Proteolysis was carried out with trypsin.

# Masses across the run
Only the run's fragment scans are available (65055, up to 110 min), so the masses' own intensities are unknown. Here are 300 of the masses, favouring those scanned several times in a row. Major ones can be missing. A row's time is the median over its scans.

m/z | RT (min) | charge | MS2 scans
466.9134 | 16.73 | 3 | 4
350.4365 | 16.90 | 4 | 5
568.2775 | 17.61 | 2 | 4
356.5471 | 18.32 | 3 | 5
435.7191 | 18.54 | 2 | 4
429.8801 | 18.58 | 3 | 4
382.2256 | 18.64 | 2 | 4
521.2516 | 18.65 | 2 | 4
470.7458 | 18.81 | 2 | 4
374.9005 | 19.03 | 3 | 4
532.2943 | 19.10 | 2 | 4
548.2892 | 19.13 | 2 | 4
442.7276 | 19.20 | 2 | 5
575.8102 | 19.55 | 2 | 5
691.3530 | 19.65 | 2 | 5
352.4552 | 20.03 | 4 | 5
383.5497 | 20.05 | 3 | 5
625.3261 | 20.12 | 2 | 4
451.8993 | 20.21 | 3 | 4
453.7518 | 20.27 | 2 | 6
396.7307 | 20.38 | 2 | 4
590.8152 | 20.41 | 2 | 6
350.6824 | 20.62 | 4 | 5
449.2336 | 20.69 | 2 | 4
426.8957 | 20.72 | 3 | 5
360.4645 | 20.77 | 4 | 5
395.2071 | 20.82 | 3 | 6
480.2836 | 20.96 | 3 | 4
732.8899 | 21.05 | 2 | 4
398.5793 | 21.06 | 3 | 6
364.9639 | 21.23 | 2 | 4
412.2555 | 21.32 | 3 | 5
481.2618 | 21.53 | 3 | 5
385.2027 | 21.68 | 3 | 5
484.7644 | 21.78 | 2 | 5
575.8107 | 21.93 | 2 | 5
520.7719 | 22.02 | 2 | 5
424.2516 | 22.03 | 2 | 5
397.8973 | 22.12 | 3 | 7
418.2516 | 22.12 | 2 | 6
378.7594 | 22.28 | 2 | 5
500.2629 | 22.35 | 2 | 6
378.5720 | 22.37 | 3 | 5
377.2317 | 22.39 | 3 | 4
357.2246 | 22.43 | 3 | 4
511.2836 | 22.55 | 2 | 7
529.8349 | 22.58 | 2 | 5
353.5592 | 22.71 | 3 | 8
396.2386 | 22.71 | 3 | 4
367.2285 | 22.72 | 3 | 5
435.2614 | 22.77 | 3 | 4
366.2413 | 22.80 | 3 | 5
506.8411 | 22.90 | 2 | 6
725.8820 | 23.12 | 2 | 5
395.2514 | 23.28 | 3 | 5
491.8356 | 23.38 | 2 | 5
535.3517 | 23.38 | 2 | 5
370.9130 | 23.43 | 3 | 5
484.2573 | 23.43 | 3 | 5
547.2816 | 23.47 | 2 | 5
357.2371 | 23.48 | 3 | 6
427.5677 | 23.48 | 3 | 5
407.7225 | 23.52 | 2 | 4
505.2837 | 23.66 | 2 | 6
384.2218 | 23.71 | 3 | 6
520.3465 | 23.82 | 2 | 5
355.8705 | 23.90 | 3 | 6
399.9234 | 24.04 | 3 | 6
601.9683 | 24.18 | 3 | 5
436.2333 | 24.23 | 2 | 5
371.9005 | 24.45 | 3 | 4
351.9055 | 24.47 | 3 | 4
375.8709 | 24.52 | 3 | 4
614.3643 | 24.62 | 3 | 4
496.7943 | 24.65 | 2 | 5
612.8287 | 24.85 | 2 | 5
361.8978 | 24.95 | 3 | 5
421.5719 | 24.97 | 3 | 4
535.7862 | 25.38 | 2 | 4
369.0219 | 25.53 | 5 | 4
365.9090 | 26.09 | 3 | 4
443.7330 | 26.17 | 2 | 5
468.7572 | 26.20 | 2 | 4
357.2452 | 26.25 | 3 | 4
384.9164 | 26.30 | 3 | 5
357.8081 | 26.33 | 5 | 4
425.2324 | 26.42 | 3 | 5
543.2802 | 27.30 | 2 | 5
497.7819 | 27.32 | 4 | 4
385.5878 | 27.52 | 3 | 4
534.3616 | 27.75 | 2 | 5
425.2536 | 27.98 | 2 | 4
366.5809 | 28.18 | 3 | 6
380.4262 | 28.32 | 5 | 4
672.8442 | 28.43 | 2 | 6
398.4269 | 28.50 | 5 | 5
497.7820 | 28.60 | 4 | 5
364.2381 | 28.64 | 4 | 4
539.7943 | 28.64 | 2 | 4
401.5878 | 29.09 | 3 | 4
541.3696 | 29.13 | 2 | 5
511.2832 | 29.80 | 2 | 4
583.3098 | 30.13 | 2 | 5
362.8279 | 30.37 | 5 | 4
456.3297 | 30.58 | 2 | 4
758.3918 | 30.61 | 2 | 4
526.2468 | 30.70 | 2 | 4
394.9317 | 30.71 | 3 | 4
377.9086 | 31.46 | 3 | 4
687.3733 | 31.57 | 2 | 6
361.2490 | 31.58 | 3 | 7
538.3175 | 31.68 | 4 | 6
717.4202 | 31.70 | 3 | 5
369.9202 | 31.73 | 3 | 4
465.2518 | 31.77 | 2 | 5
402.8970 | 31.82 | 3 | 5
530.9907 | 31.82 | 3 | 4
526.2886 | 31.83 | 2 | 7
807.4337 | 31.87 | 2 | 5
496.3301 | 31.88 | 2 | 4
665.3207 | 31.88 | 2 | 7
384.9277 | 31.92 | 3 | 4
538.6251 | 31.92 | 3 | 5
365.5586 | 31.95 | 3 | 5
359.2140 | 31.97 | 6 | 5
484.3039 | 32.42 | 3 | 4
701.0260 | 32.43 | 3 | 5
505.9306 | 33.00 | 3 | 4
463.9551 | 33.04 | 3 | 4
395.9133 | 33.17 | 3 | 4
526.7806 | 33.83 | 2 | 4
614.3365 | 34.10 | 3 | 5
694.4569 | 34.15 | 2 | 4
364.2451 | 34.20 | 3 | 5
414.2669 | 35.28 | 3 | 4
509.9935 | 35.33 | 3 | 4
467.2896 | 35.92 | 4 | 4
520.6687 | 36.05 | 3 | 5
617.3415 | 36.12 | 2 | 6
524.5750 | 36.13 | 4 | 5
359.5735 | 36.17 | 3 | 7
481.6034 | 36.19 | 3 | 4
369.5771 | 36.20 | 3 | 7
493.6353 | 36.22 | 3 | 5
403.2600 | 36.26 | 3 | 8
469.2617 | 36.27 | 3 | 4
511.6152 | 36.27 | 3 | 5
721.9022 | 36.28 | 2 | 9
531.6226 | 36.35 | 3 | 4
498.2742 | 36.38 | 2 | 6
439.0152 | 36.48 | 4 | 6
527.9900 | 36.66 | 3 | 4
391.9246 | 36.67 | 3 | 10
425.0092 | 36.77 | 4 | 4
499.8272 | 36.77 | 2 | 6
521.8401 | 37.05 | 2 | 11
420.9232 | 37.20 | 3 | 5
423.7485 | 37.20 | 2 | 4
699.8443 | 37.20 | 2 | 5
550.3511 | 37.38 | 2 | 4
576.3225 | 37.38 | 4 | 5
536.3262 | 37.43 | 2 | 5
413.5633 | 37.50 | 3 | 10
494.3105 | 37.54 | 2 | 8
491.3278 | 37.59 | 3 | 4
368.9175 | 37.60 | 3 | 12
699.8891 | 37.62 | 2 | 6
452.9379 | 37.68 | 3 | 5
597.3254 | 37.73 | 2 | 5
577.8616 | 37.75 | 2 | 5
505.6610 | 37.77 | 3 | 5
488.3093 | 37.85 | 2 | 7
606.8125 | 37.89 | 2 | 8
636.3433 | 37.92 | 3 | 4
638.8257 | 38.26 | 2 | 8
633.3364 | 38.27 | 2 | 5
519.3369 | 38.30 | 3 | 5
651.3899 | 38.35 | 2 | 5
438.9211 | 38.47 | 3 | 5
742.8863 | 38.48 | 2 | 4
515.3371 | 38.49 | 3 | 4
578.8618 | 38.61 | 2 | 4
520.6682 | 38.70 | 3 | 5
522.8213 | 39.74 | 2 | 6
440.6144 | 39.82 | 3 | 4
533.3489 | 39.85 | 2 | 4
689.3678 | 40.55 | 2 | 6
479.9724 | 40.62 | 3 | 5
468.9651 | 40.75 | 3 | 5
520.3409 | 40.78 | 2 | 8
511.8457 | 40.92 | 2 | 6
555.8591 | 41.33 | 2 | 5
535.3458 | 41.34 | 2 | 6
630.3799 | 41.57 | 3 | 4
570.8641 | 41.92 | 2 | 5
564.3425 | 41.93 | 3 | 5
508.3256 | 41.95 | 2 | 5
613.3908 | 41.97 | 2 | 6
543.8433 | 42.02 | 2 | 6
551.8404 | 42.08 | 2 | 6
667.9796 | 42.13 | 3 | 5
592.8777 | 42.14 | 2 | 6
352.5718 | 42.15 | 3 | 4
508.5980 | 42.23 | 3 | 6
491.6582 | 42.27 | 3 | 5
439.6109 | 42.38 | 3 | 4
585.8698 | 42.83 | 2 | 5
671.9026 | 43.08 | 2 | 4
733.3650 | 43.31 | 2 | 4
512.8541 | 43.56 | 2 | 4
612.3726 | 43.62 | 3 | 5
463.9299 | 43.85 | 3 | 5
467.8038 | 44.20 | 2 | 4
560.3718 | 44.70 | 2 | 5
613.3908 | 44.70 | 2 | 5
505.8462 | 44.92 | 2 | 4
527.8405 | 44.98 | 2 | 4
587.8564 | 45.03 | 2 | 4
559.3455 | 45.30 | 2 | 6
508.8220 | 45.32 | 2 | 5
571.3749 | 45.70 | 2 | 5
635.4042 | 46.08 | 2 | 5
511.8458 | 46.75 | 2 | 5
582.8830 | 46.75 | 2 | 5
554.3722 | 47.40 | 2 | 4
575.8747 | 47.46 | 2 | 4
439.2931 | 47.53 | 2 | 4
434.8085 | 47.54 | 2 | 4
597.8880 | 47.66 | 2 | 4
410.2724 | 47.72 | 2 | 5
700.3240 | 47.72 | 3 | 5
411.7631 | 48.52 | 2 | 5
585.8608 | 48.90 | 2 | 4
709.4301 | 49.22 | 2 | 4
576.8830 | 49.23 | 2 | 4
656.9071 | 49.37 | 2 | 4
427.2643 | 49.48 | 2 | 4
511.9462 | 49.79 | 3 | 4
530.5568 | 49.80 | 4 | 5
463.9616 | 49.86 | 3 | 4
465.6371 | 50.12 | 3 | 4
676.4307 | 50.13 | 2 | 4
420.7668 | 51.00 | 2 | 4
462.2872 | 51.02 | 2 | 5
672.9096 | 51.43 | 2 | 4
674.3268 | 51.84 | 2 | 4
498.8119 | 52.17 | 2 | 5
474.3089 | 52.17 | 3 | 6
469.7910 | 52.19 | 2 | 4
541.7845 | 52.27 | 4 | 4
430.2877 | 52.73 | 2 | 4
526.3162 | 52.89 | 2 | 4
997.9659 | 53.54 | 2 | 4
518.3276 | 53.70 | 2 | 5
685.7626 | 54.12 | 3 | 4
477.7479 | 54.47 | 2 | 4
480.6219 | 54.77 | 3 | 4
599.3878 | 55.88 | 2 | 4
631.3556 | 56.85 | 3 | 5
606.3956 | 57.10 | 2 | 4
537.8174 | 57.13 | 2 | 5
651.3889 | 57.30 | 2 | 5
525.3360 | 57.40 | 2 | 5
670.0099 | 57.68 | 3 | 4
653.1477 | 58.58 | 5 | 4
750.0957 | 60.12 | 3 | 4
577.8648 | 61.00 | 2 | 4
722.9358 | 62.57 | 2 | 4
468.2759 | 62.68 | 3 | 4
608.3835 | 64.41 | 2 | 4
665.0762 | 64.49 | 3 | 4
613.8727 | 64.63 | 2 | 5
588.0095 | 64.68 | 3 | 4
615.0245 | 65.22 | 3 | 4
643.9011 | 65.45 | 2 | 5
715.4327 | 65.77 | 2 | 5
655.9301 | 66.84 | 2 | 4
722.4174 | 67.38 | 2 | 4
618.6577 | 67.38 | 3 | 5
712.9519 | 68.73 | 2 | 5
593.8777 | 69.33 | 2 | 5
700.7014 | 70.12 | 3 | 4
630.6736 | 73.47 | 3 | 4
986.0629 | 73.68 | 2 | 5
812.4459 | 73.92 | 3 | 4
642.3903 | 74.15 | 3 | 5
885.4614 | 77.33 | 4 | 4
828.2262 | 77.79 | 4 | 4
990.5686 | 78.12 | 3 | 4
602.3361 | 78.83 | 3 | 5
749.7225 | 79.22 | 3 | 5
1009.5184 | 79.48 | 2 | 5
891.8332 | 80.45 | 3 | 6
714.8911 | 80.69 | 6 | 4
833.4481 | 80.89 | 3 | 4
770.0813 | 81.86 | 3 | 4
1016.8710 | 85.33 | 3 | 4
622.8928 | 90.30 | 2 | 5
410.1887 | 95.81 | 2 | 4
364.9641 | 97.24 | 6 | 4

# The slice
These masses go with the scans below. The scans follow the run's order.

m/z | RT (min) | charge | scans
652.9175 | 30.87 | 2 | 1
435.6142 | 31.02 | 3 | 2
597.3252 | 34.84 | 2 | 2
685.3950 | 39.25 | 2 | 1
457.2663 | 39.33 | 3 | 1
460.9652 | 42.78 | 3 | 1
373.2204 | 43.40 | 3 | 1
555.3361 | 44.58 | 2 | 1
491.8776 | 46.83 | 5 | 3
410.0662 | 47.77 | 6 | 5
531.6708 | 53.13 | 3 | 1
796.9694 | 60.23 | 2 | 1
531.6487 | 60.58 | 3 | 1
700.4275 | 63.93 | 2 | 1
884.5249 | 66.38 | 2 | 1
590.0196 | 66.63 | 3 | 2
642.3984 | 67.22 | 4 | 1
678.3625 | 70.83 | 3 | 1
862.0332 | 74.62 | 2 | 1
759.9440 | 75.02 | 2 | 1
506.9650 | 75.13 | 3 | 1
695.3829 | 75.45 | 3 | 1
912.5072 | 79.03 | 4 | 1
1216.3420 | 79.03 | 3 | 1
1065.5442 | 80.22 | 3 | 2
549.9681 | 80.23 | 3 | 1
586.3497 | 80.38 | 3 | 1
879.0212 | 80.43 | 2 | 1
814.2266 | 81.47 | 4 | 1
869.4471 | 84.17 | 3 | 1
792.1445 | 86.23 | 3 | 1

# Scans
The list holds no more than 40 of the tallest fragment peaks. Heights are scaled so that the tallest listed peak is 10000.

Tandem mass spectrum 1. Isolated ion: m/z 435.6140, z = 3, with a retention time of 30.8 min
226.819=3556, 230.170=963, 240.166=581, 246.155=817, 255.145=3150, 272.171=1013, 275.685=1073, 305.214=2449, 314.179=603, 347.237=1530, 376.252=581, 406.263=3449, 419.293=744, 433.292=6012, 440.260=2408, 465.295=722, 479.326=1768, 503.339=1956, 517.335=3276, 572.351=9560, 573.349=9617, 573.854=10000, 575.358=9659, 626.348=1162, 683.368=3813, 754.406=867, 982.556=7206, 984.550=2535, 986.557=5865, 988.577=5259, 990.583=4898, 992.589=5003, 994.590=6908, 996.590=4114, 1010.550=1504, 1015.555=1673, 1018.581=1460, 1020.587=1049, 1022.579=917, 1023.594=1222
Candidate: (+304.21)-AGK(+304.21)PAPR
Confidence: 0.80
Close rivals: n/a
Peak identities: y2-NH3 = 255.145; y2 = 272.171; whole tag = 305.214; b1 = 376.252; b3^2 = 433.292; y4 = 440.260; y6^2 = 465.295; b5^2 = 517.335

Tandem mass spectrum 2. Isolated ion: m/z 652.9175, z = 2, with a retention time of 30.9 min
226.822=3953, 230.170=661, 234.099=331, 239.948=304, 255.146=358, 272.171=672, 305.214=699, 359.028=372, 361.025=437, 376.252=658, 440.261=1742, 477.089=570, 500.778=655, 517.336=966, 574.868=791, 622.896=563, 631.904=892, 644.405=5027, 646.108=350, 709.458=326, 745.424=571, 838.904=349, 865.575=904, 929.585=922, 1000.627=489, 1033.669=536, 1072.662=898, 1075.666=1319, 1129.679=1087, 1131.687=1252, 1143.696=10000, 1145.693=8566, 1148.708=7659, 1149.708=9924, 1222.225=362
Candidate: (+304.21)-AGK(+304.21)PAPR
Confidence: 0.80
Close rivals: n/a
Peak identities: y2-NH3 = 255.146; y2 = 272.171; whole tag = 305.214; b1 = 376.252; y4 = 440.261; b5^2 = 517.336; precursor-NH3^2 = 644.405; b3 = 865.575; y6 = 929.585; b5 = 1033.669

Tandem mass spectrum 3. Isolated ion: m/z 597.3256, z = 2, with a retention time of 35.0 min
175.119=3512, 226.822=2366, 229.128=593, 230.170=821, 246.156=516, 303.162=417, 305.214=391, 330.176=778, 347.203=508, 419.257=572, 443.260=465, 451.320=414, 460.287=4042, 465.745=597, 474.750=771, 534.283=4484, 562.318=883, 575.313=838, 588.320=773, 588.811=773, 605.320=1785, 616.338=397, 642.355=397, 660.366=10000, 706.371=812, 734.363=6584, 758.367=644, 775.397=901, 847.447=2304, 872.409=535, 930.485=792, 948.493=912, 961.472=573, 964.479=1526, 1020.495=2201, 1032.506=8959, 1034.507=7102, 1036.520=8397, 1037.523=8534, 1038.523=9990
Candidate: (+304.21)-NDAELTAR
Confidence: 0.99
Close rivals: n/a
Peak identities: y1 = 175.119; y2-NH3 = 229.128; y2 = 246.156; whole tag = 305.214; y3-NH3 = 330.176; y3 = 347.203; b1 = 419.257; y4-NH3 = 443.260; y4 = 460.287; b2 = 534.283; precursor-H2O^2 = 588.320; precursor-NH3^2 = 588.811; b3 = 605.320; y6-H2O = 642.355; y6 = 660.366; a4 = 706.371; b4 = 734.363; y7-NH3 = 758.367; y7 = 775.397; b5 = 847.447; b6-H2O = 930.485; b6 = 948.493

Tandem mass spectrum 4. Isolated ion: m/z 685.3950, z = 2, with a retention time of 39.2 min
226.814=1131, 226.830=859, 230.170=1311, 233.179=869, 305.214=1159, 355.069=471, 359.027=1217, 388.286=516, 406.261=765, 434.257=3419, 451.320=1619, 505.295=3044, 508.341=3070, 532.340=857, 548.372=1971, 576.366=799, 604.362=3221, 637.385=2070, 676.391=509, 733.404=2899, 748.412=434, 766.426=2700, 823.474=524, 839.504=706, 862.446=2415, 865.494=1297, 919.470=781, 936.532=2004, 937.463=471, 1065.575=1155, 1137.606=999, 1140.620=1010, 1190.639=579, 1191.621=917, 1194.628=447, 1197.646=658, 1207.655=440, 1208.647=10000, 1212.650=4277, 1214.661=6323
Candidate: (+304.21)-EAVEEGK(+304.21)
Confidence: 0.99
Close rivals: n/a
Peak identities: whole tag = 305.214; a1 = 406.261; b1 = 434.257; y1 = 451.320; b2 = 505.295; y2 = 508.341; a3 = 576.366; b3 = 604.362; y3 = 637.385; precursor-H2O^2 = 676.391; b4 = 733.404; y4-H2O = 748.412; y4 = 766.426; b5 = 862.446; y5 = 865.494; b6 = 919.470; y6 = 936.532

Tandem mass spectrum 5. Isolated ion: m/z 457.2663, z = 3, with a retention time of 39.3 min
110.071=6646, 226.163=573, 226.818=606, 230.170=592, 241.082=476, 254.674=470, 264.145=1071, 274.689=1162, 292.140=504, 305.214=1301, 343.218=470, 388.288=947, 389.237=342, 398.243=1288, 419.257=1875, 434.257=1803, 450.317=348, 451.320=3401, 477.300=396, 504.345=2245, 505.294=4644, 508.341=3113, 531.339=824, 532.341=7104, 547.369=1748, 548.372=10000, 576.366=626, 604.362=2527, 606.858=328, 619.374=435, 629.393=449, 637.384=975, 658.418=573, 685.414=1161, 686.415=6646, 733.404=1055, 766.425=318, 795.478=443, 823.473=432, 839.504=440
The same neutral mass as scan 4, in a different charge state and at about the same time. The peaks in common include scan 4's b1, b2, b3, b4, y1, y2, y3 and y4.
Candidate: (+304.21)-EAVEEGK(+304.21)
Confidence: 0.99
Close rivals: n/a
Peak identities: y1^2 = 226.163; y2^2 = 254.674; whole tag = 305.214; b1 = 434.257; y1 = 451.320; a2 = 477.300; b2 = 505.294; y2 = 508.341; a3 = 576.366; b3 = 604.362; y3-H2O = 619.374; y3 = 637.384; b4 = 733.404; y4 = 766.425
Likely also present: (+304.21)-GGLPGHPK(+304.21) [z=3] - b2 = 419.257; b3 = 532.341; y2 = 548.372; b4 = 629.393; b5 = 686.415; b6 = 823.473; y5 = 839.504

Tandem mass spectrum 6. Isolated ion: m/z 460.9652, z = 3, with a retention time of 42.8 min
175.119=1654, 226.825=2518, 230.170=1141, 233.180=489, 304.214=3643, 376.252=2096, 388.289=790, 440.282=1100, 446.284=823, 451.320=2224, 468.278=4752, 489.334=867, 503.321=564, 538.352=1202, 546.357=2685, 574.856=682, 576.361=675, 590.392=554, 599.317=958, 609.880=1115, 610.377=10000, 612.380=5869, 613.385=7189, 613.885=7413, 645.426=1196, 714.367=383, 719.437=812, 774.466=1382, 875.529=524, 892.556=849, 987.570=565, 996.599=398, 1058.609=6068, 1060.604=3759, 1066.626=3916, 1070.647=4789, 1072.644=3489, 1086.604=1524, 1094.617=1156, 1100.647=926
Candidate: (+304.21)-AIGVEK(+304.21)R
Confidence: 0.50
Close rivals: (+304.21)-ALGVEK(+304.21)R (prob. 0.50)
Peak identities (best match): y1 = 175.119; y2^2 = 304.214; b1 = 376.252; b2 = 489.334; y6^2 = 503.321; b3 = 546.357; y2-NH3 = 590.392; b4 = 645.426; y3-NH3 = 719.437; b5 = 774.466; y5-NH3 = 875.529; y5 = 892.556

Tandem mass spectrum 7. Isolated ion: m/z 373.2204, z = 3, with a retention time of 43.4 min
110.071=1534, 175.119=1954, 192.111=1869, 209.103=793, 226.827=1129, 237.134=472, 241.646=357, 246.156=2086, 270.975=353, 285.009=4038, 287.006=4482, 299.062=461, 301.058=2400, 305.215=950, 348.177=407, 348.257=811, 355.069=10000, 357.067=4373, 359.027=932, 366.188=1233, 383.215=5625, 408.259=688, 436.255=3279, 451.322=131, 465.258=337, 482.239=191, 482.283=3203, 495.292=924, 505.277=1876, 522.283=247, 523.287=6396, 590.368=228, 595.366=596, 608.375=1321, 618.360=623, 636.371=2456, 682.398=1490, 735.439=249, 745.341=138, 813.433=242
Candidate: (+304.21)-MSLVHAR
Confidence: 0.99
Close rivals: n/a
Peak identities: imm(H) = 110.071; y1 = 175.119; y3^2 = 192.111; internal HA = 209.103; internal VH = 237.134; y4^2 = 241.646; y2 = 246.156; whole tag = 305.215; y3-NH3 = 366.188; y3 = 383.215; a1 = 408.259; b1 = 436.255; y4-NH3 = 465.258; y4 = 482.283; a2 = 495.292; b2-H2O = 505.277; b2 = 523.287; y5 = 595.366; a3 = 608.375; b3-H2O = 618.360; b3 = 636.371; y6 = 682.398; b4 = 735.439

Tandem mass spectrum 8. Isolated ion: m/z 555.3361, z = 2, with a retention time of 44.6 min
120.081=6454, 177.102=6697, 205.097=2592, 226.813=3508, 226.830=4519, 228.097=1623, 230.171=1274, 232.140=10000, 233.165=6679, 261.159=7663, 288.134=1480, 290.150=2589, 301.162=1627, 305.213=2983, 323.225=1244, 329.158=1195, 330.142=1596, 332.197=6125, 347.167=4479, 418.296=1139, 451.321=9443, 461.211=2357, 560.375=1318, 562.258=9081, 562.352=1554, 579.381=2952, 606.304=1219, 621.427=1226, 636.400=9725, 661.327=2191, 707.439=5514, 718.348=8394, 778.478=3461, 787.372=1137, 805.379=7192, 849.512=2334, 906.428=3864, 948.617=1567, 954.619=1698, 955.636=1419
Candidate: LFAAAGQK(+304.21)
Confidence: 0.99
Close rivals: n/a
Peak identities: imm(F) = 120.081; a2 = 233.165; b2 = 261.159; internal FAA = 290.150; whole tag = 305.213; b3 = 332.197; y1 = 451.321; y2-NH3 = 562.352; y2 = 579.381; y3 = 636.400; y4 = 707.439; y5 = 778.478; y6 = 849.512

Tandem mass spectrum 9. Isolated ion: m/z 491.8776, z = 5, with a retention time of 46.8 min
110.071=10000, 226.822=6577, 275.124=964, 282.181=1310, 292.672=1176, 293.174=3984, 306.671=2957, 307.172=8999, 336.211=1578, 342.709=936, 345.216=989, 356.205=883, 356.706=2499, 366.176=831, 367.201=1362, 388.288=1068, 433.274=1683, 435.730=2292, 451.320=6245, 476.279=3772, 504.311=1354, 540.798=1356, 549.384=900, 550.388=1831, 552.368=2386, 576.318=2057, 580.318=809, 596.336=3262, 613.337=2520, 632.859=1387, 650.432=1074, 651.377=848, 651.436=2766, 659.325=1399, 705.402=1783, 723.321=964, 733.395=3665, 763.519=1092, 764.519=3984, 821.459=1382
Candidate: (+304.21)-QYHHPLAIHLDHHTK(+304.21)
Confidence: 0.99
Close rivals: n/a
Peak identities: imm(H) = 110.071; internal HH = 275.124; internal PLA = 282.181; y3-H2O^2 = 336.211; y3^2 = 345.216; internal HLD = 366.176; b3^2 = 367.201; b1 = 433.274; b4^2 = 435.730; y1 = 451.320; b6^2 = 540.798; y2 = 552.368; b7^2 = 576.318; b2 = 596.336; b8^2 = 632.859; a3 = 705.402; b3 = 733.395

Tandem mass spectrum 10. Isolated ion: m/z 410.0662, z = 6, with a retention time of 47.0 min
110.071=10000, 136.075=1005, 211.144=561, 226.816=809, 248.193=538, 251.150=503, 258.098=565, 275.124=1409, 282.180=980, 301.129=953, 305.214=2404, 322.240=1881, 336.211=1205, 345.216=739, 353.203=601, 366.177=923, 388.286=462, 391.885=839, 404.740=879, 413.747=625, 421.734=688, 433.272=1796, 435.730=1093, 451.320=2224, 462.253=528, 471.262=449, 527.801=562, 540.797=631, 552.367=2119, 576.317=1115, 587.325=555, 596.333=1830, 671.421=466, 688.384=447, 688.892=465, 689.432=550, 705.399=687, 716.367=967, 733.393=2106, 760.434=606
Same neutral mass as scan 9, in a different charge state and at about the same time. Recurring here: that scan's b2, b3, b4^2, b6^2, b7^2, y1, y2 and y3^2.
Candidate: (+304.21)-QYHHPLAIHLDHHTK(+304.21)
Confidence: 0.99
Close rivals: n/a
Peak identities: imm(H) = 110.071; imm(Y) = 136.075; internal PL = 211.144; internal IH = 251.150; internal HH = 275.124; internal PLA = 282.180; internal YH = 301.129; whole tag = 305.214; y3-H2O^2 = 336.211; y3^2 = 345.216; internal HLD = 366.177; y4-H2O^2 = 404.740; y4^2 = 413.747; b1 = 433.272; b4^2 = 435.730; y1 = 451.320; y5-H2O^2 = 462.253; y5^2 = 471.262; y6^2 = 527.801; b6^2 = 540.797; y2 = 552.367; b7^2 = 576.317; y7-H2O^2 = 587.325; b2 = 596.333; y3-H2O = 671.421; y9^2 = 688.384; y9^2+i = 688.892; y3 = 689.432; a3 = 705.399; b3-NH3 = 716.367; b3 = 733.393

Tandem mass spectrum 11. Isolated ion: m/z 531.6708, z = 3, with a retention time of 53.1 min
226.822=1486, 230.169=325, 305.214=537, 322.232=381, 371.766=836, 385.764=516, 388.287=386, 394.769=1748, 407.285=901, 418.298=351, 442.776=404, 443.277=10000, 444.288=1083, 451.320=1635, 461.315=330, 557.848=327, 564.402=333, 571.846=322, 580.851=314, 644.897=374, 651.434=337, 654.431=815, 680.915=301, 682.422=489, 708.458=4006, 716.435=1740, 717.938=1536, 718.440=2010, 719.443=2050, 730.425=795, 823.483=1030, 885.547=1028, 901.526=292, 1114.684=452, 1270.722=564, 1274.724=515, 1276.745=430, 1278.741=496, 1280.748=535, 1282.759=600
Candidate: (+304.21)-RPLVN(+0.98)GSLK(+304.21)
Confidence: 0.99
Close rivals: n/a
Peak identities: whole tag = 305.214; b4^2 = 385.764; b5^2 = 443.277; y1 = 451.320; b1 = 461.315; y8-H2O^2 = 557.848; y2 = 564.402; b8^2 = 571.846; y3 = 651.434; b3-NH3 = 654.431; y4 = 708.458; y5 = 823.483; b5 = 885.547; y8-H2O = 1114.684

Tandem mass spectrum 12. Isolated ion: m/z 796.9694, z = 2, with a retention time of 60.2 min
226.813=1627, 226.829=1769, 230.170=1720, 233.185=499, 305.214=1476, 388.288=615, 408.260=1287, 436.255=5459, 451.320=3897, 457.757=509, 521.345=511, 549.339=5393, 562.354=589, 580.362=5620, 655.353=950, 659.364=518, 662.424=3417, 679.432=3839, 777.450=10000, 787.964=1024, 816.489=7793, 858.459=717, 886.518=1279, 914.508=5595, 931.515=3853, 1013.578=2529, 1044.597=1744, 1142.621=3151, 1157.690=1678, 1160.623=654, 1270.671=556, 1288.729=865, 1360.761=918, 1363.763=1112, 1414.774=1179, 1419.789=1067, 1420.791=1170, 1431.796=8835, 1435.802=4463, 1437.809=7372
Candidate: (+304.21)-MLIDHVEK(+304.21)
Confidence: 0.99
Close rivals: n/a
Peak identities: whole tag = 305.214; a1 = 408.260; b1 = 436.255; y1 = 451.320; b5^2 = 457.757; a2 = 521.345; b2 = 549.339; y2-H2O = 562.354; y2 = 580.362; b3 = 662.424; y3 = 679.432; b4 = 777.450; precursor-H2O^2 = 787.964; y4 = 816.489; a5 = 886.518; b5 = 914.508; y5 = 931.515; b6 = 1013.578; y6 = 1044.597; b7 = 1142.621; y7 = 1157.690

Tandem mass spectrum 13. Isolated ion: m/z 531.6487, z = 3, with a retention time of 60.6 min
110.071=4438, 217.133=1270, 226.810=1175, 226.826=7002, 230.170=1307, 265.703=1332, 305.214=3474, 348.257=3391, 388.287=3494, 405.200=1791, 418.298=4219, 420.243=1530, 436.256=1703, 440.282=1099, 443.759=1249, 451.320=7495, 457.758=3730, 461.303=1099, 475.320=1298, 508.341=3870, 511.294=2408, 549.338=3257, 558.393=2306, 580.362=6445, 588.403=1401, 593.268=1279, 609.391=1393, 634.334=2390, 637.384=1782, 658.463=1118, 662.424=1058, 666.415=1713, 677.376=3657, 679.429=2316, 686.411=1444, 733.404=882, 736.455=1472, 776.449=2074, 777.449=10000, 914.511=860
Same neutral mass as scan 12, in a different charge state and at about the same time. The peaks in common include scan 12's b2, b3, b4, b5, b5^2, y1, y2 and y3.
Candidate: (+304.21)-MLIDHVEK(+304.21)
Confidence: 0.99
Close rivals: n/a
Peak identities: imm(H) = 110.071; whole tag = 305.214; b1 = 436.256; y1 = 451.320; b5^2 = 457.758; b2 = 549.338; y2 = 580.362; b3 = 662.424; y3 = 679.429; b4 = 777.449; b5 = 914.511

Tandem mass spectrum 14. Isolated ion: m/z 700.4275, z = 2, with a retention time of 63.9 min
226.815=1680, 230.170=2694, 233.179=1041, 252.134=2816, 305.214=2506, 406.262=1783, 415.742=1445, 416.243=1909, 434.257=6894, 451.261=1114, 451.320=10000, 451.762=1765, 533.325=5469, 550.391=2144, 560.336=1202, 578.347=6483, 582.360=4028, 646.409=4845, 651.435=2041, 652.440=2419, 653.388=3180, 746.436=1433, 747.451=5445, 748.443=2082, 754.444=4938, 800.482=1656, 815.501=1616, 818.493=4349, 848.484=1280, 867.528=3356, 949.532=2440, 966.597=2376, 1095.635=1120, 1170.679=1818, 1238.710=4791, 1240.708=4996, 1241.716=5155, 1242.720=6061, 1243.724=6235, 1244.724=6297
Candidate: (+304.21)-EVLTAMK(+304.21)
Confidence: 0.99
Close rivals: n/a
Peak identities: whole tag = 305.214; a1 = 406.262; b1 = 434.257; y1 = 451.320; b2 = 533.325; y2 = 582.360; b3 = 646.409; b4 = 747.451; y4 = 754.444; b5-H2O = 800.482; b5 = 818.493; y5 = 867.528; b6 = 949.532; y6 = 966.597

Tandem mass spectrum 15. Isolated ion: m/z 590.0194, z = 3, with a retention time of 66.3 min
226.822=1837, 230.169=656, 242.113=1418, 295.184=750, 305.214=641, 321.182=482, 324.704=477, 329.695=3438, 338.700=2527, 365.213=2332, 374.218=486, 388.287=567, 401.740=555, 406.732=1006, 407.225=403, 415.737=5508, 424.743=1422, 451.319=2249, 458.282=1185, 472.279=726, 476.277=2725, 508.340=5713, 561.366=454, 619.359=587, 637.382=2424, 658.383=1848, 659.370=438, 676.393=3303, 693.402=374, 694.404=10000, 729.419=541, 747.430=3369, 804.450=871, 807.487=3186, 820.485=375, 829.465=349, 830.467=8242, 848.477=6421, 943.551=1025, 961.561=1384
Candidate: (+304.21)-GNLSATIIGEGK(+304.21)
Confidence: 0.99
Close rivals: n/a
Peak identities: whole tag = 305.214; y4-H2O^2 = 338.700; y1 = 451.319; b2 = 476.277; y2 = 508.340; a3 = 561.366; y3 = 637.382; b4-H2O = 658.383; b4-NH3 = 659.370; b4 = 676.393; y4 = 694.404; b5-H2O = 729.419; b5 = 747.430; y5 = 807.487; a6 = 820.485; b6-H2O = 830.467; b6 = 848.477; b7-H2O = 943.551; b7 = 961.561

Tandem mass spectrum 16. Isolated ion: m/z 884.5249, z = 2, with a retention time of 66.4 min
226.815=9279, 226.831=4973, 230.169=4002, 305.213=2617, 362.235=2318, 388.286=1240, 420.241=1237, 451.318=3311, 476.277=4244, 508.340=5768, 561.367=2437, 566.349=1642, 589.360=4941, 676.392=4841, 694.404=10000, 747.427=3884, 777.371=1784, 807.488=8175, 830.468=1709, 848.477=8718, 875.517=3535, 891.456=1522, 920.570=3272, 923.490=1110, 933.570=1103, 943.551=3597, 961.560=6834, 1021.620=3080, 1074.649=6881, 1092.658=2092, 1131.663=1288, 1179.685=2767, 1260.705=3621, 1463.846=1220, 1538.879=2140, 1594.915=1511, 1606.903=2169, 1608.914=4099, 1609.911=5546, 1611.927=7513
Same neutral mass as scan 15, at another charge and at about the same time. Shared peaks include scan 15's b4, b5, b6, b7, y1, y2, y4 and y5.
Candidate: (+304.21)-GNLSATIIGEGK(+304.21)
Confidence: 0.99
Close rivals: n/a
Peak identities: whole tag = 305.213; b1 = 362.235; y1 = 451.318; b2 = 476.277; y2 = 508.340; a3 = 561.367; b3 = 589.360; b4 = 676.392; y4 = 694.404; b5 = 747.427; y5 = 807.488; b6-H2O = 830.468; b6 = 848.477; precursor-H2O^2 = 875.517; y6 = 920.570; a7 = 933.570; b7-H2O = 943.551; b7 = 961.560; y7 = 1021.620; b8 = 1074.649; y8 = 1092.658; b9 = 1131.663; y9 = 1179.685; b10 = 1260.705

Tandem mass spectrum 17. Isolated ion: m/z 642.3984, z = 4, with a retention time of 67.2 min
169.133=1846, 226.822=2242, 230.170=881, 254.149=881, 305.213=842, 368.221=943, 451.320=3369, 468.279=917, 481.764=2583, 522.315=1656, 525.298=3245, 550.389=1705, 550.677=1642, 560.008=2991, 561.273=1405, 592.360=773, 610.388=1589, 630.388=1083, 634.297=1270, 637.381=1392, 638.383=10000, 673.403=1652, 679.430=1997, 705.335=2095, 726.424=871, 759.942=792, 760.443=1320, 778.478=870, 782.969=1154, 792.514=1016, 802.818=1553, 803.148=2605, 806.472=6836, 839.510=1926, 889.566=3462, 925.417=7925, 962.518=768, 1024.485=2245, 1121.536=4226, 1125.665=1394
Candidate: (+304.21)-GRVTEDGK(+304.21)ILPLEVK(+304.21)
Confidence: 0.99
Close rivals: n/a
Peak identities: whole tag = 305.213; y1 = 451.320; b6^2 = 481.764; b9^3 = 522.315; y2 = 550.389; b10^3 = 560.008; b11^3 = 592.360; y3 = 679.430; b8^2 = 726.424; b9^2 = 782.969; y4 = 792.514; b10^2 = 839.510; y5 = 889.566; b6 = 962.518
Likely also present: (+304.21)-YGLPAPVGYAC(+57.02)TTPR [z=3] - b2 = 525.298; y5 = 634.297; b3 = 638.383; y6 = 705.335; b5 = 806.472; y8 = 925.417; y9 = 1024.485; y10 = 1121.536

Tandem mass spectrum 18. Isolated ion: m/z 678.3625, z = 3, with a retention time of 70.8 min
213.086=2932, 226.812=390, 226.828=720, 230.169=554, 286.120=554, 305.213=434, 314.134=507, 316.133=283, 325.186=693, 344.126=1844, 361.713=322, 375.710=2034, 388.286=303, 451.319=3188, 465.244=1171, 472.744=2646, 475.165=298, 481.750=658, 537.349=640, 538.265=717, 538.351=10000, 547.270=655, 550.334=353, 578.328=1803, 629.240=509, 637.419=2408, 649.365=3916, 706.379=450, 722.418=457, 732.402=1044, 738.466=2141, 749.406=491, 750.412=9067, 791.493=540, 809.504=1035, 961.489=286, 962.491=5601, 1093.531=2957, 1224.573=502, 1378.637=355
Candidate: (+304.21)-C(+57.02)IATPDMMATVSK(+304.21)
Confidence: 0.99
Close rivals: n/a
Peak identities: internal PD = 213.086; whole tag = 305.213; internal TPD = 314.134; internal PDM = 344.126; y1 = 451.319; b1 = 465.244; internal PDMM = 475.165; y2 = 538.351; a2 = 550.334; b2 = 578.328; y3 = 637.419; b3 = 649.365; a4 = 722.418; b4-H2O = 732.402; y4 = 738.466; b4 = 750.412; y5-H2O = 791.493; y5 = 809.504; b6 = 962.491; b7 = 1093.531; b8 = 1224.573; b10-H2O = 1378.637

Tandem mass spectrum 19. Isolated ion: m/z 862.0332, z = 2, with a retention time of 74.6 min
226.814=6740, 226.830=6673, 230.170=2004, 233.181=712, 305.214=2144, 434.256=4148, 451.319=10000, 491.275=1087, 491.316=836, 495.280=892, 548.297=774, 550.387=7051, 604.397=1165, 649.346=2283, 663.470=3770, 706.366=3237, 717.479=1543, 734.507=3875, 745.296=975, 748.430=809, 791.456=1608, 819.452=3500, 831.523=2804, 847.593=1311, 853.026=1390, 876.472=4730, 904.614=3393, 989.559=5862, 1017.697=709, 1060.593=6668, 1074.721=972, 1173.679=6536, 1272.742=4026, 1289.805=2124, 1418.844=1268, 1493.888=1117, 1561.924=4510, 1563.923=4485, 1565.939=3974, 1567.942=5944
Candidate: (+304.21)-EGGTGLGLAIVK(+304.21)
Confidence: 0.99
Close rivals: n/a
Peak identities: whole tag = 305.214; b1 = 434.256; y1 = 451.319; b2 = 491.275; b3 = 548.297; y2 = 550.387; b4 = 649.346; y3 = 663.470; b5 = 706.366; y4-NH3 = 717.479; y4 = 734.507; a6 = 791.456; b6 = 819.452; y5 = 847.593; precursor-H2O^2 = 853.026; b7 = 876.472; y6 = 904.614; b8 = 989.559; y7 = 1017.697; b9 = 1060.593; y8 = 1074.721; b10 = 1173.679; b11 = 1272.742; y11 = 1289.805

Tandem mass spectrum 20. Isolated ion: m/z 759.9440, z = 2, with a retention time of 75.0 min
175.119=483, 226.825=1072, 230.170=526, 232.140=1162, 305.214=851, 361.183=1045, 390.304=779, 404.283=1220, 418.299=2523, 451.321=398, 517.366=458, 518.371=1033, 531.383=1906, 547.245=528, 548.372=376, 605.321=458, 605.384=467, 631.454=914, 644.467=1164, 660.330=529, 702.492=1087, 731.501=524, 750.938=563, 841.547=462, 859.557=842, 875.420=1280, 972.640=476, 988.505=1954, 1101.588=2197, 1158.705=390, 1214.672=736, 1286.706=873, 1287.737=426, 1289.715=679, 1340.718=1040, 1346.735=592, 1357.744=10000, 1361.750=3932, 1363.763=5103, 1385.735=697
Candidate: (+304.21)-LILSQLGEEGR
Confidence: 0.99
Close rivals: n/a
Peak identities: y1 = 175.119; y2 = 232.140; whole tag = 305.214; y3 = 361.183; a1 = 390.304; b1 = 418.299; b2 = 531.383; y5 = 547.245; b3 = 644.467; y6 = 660.330; b4 = 731.501; precursor-H2O^2 = 750.938; b5-H2O = 841.547; b5 = 859.557; y8 = 875.420; b6 = 972.640; y9 = 988.505; y10 = 1101.588; b8 = 1158.705; b9 = 1287.737

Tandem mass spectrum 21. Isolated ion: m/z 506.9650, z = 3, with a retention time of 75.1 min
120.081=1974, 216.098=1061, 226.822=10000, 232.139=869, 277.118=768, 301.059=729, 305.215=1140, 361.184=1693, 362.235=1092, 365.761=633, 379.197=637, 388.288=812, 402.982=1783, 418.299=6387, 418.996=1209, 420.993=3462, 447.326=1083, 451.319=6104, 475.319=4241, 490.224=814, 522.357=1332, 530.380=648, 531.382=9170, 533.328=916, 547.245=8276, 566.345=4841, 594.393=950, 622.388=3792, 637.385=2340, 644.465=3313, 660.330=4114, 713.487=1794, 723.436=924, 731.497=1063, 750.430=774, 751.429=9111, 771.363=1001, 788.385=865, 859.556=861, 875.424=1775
Same neutral mass as scan 20, in a different charge state and at about the same time. Shared peaks include scan 20's b3, b4, b5, y2, y3, y5, y6 and y8.
Candidate: (+304.21)-LILSQLGEEGR
Confidence: 0.99
Close rivals: n/a
Peak identities: internal SQ = 216.098; y2 = 232.139; whole tag = 305.215; y3 = 361.184; b1 = 418.299; y4 = 490.224; b2 = 531.382; y5 = 547.245; b3 = 644.465; y6 = 660.330; b4-H2O = 713.487; b4 = 731.497; y7-NH3 = 771.363; y7 = 788.385; b5 = 859.556; y8 = 875.424

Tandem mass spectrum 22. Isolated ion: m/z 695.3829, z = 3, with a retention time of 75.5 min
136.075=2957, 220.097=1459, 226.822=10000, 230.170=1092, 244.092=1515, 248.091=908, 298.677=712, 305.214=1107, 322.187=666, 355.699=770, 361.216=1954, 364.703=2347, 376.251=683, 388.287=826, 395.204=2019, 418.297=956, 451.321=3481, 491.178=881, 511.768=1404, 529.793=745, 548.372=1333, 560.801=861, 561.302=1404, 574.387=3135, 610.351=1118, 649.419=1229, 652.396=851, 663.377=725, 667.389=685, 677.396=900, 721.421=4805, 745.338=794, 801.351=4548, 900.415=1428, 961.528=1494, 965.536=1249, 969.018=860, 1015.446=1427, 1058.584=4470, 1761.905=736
Candidate: (+304.21)-IVGM(+15.99)YAAPSGSTLLIDR
Confidence: 0.90
Close rivals: n/a
Peak identities: imm(Y) = 136.075; whole tag = 305.214; b1 = 418.297; y10^2 = 529.793; b3 = 574.387; b4 = 721.421; y9 = 961.528; y10 = 1058.584

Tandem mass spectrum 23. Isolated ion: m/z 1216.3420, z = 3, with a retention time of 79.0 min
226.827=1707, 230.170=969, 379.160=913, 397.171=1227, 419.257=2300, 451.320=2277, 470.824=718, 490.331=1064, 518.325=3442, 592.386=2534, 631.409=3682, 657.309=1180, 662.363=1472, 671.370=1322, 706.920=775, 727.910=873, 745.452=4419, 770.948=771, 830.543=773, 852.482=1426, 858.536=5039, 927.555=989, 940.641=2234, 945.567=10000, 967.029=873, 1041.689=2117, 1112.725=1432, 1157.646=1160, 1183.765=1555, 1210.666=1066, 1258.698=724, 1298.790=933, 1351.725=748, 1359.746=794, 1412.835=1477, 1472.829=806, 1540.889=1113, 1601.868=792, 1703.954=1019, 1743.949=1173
Candidate: (+304.21)-NVLNLSPDTTIEITQYQNDAATGK(+304.21)K(+304.21)
Confidence: 0.99
Close rivals: n/a
Peak identities: b1 = 419.257; y1 = 451.320; y3^2 = 470.824; a2 = 490.331; b2 = 518.325; y6^2 = 592.386; b3 = 631.409; internal PDTTIE = 657.309; y8^2 = 706.920; b4 = 745.452; y9^2 = 770.948; a5 = 830.543; y10^2 = 852.482; b5 = 858.536; b6-H2O = 927.555; y3 = 940.641; b6 = 945.567; y12^2 = 967.029; y4 = 1041.689; y5 = 1112.725; b8 = 1157.646; y6 = 1183.765; precursor-NH3^3 = 1210.666; b9 = 1258.698; y7 = 1298.790; y19^2 = 1351.725; b10 = 1359.746; y8 = 1412.835; b11 = 1472.829; y9 = 1540.889; b12 = 1601.868; y10 = 1703.954

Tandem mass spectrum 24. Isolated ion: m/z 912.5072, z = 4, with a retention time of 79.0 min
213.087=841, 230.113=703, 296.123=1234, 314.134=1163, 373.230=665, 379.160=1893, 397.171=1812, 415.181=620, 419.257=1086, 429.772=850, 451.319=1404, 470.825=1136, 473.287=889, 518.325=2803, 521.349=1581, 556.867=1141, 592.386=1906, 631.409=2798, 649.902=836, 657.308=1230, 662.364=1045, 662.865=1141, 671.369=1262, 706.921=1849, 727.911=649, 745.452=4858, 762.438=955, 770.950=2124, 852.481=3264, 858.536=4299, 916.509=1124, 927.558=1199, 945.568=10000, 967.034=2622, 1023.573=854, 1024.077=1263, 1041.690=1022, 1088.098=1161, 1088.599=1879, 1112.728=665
The same neutral mass as scan 23, at another charge and at about the same time. Recurring here: scan 23's y3^2, y4, y5, y6^2, y8^2, y9^2, y10^2 and y12^2.
Candidate: (+304.21)-NVLNLSPDTTIEITQYQNDAATGK(+304.21)K(+304.21)
Confidence: 0.99
Close rivals: n/a
Peak identities: internal PD = 213.087; internal TQ = 230.113; internal PDT-H2O = 296.123; internal PDT = 314.134; internal PDTT = 415.181; b1 = 419.257; y1 = 451.319; y3^2 = 470.825; b2 = 518.325; y4^2 = 521.349; y5^2 = 556.867; y6^2 = 592.386; b3 = 631.409; y7^2 = 649.902; internal PDTTIE = 657.308; y8^2 = 706.921; b4 = 745.452; y9-NH3^2 = 762.438; y9^2 = 770.950; y10^2 = 852.481; b5 = 858.536; y11^2 = 916.509; b6-H2O = 927.558; b6 = 945.568; y12^2 = 967.034; y13^2 = 1023.573; y13^2+i = 1024.077; y4 = 1041.690; y14^2 = 1088.098; y14^2+i = 1088.599; y5 = 1112.728

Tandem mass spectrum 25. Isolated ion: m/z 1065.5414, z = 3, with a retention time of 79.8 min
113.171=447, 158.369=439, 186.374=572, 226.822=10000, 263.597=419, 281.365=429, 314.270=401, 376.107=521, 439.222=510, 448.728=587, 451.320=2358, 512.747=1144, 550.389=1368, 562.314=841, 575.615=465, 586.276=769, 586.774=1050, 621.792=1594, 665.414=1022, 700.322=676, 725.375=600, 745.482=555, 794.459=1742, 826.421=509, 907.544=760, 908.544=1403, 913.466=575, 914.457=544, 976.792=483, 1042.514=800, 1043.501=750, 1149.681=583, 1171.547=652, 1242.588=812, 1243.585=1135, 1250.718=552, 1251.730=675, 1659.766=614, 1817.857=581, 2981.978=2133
Candidate: (+304.21)-GAEYTSEEASSEISAQTEIIEDVK(+304.21)
Confidence: 0.99
Close rivals: n/a
Peak identities: y1 = 451.320; y2 = 550.389; b3 = 562.314; y3 = 665.414; b4 = 725.375; y4 = 794.459; b5 = 826.421; y5 = 907.544; b6 = 913.466; b7 = 1042.514; y7 = 1149.681; b8 = 1171.547; b9 = 1242.588; b9+i = 1243.585; y8 = 1250.718; y8+i = 1251.730

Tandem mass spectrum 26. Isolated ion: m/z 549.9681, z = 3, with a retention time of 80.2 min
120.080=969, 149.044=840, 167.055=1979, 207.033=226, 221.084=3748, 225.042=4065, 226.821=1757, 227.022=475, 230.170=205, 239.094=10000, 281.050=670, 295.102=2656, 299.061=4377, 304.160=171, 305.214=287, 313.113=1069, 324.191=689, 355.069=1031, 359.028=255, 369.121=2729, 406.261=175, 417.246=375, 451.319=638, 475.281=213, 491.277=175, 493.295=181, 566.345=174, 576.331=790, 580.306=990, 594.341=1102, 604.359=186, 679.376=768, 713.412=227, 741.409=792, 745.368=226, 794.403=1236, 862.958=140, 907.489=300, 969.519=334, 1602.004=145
Candidate: (+304.21)-TSTFLDVYIER
Confidence: 0.99
Close rivals: n/a
Peak identities: imm(F) = 120.080; y2 = 304.160; whole tag = 305.214; b1 = 406.261; y3 = 417.246; b2-H2O = 475.281; b2 = 493.295; a3 = 566.345; b3-H2O = 576.331; y4 = 580.306; b3 = 594.341; y5 = 679.376; a4 = 713.412; b4 = 741.409; y6 = 794.403; y7 = 907.489; b6 = 969.519

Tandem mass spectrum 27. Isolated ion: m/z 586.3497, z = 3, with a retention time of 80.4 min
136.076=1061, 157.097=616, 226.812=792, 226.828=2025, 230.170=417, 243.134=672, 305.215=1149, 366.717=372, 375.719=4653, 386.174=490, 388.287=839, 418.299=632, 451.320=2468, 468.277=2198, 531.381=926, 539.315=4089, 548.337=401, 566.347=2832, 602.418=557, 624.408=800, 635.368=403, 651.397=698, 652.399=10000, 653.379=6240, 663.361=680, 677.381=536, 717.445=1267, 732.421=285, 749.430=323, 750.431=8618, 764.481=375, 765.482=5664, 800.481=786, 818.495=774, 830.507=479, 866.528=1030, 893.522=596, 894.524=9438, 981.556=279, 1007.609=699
Candidate: (+304.21)-YALLEIPSDK(+304.21)
Confidence: 0.99
Close rivals: n/a
Peak identities: imm(Y) = 136.076; internal LE = 243.134; whole tag = 305.215; y4-H2O^2 = 366.717; y4^2 = 375.719; y1 = 451.320; b1 = 468.277; b2 = 539.315; y2-H2O = 548.337; y2 = 566.347; a3 = 624.408; y3-H2O = 635.368; b3 = 652.399; y3 = 653.379; y4-H2O = 732.421; y4 = 750.431; b4 = 765.482; a5 = 866.528; b5 = 894.524; b6 = 1007.609

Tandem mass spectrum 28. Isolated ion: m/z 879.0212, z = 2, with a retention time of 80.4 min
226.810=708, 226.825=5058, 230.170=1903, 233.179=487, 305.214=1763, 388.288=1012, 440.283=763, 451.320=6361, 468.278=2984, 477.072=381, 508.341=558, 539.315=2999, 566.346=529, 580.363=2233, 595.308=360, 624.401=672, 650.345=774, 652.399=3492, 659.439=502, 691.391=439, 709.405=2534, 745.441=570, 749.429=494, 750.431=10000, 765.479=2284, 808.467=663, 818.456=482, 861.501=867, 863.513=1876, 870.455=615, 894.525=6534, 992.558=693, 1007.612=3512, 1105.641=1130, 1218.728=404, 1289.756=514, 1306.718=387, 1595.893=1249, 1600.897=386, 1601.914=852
Same neutral mass as scan 27, at another charge and at about the same time. The peaks in common include scan 27's b2, b3, b4, b5, b6, y1, y2 and y4.
Candidate: (+304.21)-YALLEIPSDK(+304.21)
Confidence: 0.99
Close rivals: n/a
Peak identities: whole tag = 305.214; a1 = 440.283; y1 = 451.320; b1 = 468.278; b2 = 539.315; y2 = 566.346; a3 = 624.401; b3 = 652.399; y4 = 750.431; b4 = 765.479; y5 = 863.513; b5 = 894.525; y6 = 992.558; b6 = 1007.612; y7 = 1105.641; y8 = 1218.728; y9 = 1289.756; b9 = 1306.718

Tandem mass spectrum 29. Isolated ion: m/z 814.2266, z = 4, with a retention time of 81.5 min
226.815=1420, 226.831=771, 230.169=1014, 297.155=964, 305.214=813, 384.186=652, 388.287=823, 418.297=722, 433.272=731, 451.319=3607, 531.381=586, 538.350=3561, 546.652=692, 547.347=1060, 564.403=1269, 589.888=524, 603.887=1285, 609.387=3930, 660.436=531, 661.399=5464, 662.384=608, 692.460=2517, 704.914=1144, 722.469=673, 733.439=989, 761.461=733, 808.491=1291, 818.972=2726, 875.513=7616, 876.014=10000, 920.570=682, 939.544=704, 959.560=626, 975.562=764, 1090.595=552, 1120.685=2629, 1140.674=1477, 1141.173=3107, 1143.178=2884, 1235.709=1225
Candidate: (+304.21)-LISDLEN(+0.98)NK(+304.21)IPAQSSVVNLASK(+304.21)
Confidence: 0.90
Close rivals: (+304.21)-LISDLENN(+0.98)K(+304.21)IPAQSSVVNLASK(+304.21) (prob. 0.05)
Peak identities (best match): internal PAQ = 297.155; whole tag = 305.214; internal PAQS = 384.186; b1 = 418.297; y1 = 451.319; b2 = 531.381; y2 = 538.350; y3 = 609.387; internal NK(+304.21)I = 660.436; y4 = 722.469; b4 = 733.439; b9^2 = 818.972; b10^2 = 875.513; b10^2+i = 876.014; b12^2 = 959.560; b6 = 975.562; b7 = 1090.595

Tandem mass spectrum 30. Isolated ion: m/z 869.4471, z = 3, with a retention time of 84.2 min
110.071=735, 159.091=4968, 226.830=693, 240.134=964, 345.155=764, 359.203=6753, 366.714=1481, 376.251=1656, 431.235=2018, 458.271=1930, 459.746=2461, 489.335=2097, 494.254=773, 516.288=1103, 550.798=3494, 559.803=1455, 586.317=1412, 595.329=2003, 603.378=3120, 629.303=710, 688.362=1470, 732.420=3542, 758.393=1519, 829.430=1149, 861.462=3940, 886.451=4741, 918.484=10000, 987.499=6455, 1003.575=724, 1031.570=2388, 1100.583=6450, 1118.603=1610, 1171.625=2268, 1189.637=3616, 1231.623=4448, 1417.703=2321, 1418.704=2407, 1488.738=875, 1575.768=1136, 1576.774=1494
Candidate: (+304.21)-ALNEEGISAWMLTGAYHVPSR
Confidence: 0.99
Close rivals: n/a
Peak identities: imm(H) = 110.071; imm(W) = 159.091; internal SAW = 345.155; y3 = 359.203; b1 = 376.251; y4 = 458.271; b2 = 489.335; y9^2 = 494.254; y10^2 = 550.798; y5 = 595.329; b3 = 603.378; b4 = 732.420; y6 = 758.393; y7 = 829.430; b5 = 861.462; y8 = 886.451; b6 = 918.484; y9 = 987.499; a7 = 1003.575; b7 = 1031.570; y10 = 1100.583; b8 = 1118.603; b9-H2O = 1171.625; b9 = 1189.637; y11 = 1231.623; y12 = 1417.703; y12+i = 1418.704; y13 = 1488.738; y14 = 1575.768; y14+i = 1576.774

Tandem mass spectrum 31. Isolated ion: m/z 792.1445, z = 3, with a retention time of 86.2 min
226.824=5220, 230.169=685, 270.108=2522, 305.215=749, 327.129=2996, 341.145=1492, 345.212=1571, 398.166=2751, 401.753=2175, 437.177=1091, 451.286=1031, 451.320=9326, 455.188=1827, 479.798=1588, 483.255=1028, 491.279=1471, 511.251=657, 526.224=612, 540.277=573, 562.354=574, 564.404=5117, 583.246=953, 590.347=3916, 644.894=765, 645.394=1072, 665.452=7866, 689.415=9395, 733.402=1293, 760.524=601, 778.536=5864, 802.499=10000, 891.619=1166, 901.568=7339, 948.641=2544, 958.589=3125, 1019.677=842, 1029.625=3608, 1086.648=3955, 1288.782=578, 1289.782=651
Candidate: (+304.21)-GEVVLVGAGPGDAGLLTLK(+304.21)
Confidence: 0.99
Close rivals: n/a
Peak identities: internal PGD = 270.108; whole tag = 305.215; internal GPGD = 327.129; internal PGDA = 341.145; internal PGDAG = 398.166; y1 = 451.320; b2 = 491.279; internal PGDAGL = 511.251; a3 = 562.354; y2 = 564.404; b3 = 590.347; y10^2 = 644.894; y10^2+i = 645.394; y3 = 665.452; b4 = 689.415; y4-H2O = 760.524; y4 = 778.536; b5 = 802.499; y5 = 891.619; b6 = 901.568; y6 = 948.641; b7 = 958.589; y7 = 1019.677; b8 = 1029.625; b9 = 1086.648; y10 = 1288.782; y10+i = 1289.782

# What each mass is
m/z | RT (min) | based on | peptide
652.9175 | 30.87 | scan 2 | (+304.21)-AGK(+304.21)PAPR (uncertain)
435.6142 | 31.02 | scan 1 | (+304.21)-AGK(+304.21)PAPR (uncertain)
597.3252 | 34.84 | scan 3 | (+304.21)-NDAELTAR
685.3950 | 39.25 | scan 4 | (+304.21)-EAVEEGK(+304.21)
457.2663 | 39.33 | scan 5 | (+304.21)-EAVEEGK(+304.21)
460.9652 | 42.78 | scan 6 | (+304.21)-AIGVEK(+304.21)R (I or L uncertain)
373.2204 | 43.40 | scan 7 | (+304.21)-MSLVHAR
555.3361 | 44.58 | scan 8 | LFAAAGQK(+304.21)
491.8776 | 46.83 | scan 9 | (+304.21)-QYHHPLAIHLDHHTK(+304.21)
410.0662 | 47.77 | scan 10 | (+304.21)-QYHHPLAIHLDHHTK(+304.21)
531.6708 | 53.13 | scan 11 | (+304.21)-RPLVN(+0.98)GSLK(+304.21)
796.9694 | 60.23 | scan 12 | (+304.21)-MLIDHVEK(+304.21)
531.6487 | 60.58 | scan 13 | (+304.21)-MLIDHVEK(+304.21)
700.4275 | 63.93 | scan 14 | (+304.21)-EVLTAMK(+304.21)
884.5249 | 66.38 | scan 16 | (+304.21)-GNLSATIIGEGK(+304.21)
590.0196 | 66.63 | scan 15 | (+304.21)-GNLSATIIGEGK(+304.21)
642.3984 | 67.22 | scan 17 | (+304.21)-GRVTEDGK(+304.21)ILPLEVK(+304.21)
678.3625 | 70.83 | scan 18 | (+304.21)-C(+57.02)IATPDMMATVSK(+304.21)
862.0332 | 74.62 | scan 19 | (+304.21)-EGGTGLGLAIVK(+304.21)
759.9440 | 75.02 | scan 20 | (+304.21)-LILSQLGEEGR
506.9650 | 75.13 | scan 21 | (+304.21)-LILSQLGEEGR
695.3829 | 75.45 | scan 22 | (+304.21)-IVGM(+15.99)YAAPSGSTLLIDR
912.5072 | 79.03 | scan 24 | (+304.21)-NVLNLSPDTTIEITQYQNDAATGK(+304.21)K(+304.21)
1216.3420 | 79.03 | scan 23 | (+304.21)-NVLNLSPDTTIEITQYQNDAATGK(+304.21)K(+304.21)
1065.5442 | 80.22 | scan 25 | (+304.21)-GAEYTSEEASSEISAQTEIIEDVK(+304.21)
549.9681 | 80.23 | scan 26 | (+304.21)-TSTFLDVYIER
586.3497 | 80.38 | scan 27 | (+304.21)-YALLEIPSDK(+304.21)
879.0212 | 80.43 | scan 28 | (+304.21)-YALLEIPSDK(+304.21)
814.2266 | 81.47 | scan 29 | (+304.21)-LISDLEN(+0.98)NK(+304.21)IPAQSSVVNLASK(+304.21) (site uncertain)
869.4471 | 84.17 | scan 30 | (+304.21)-ALNEEGISAWMLTGAYHVPSR
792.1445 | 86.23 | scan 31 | (+304.21)-GEVVLVGAGPGDAGLLTLK(+304.21)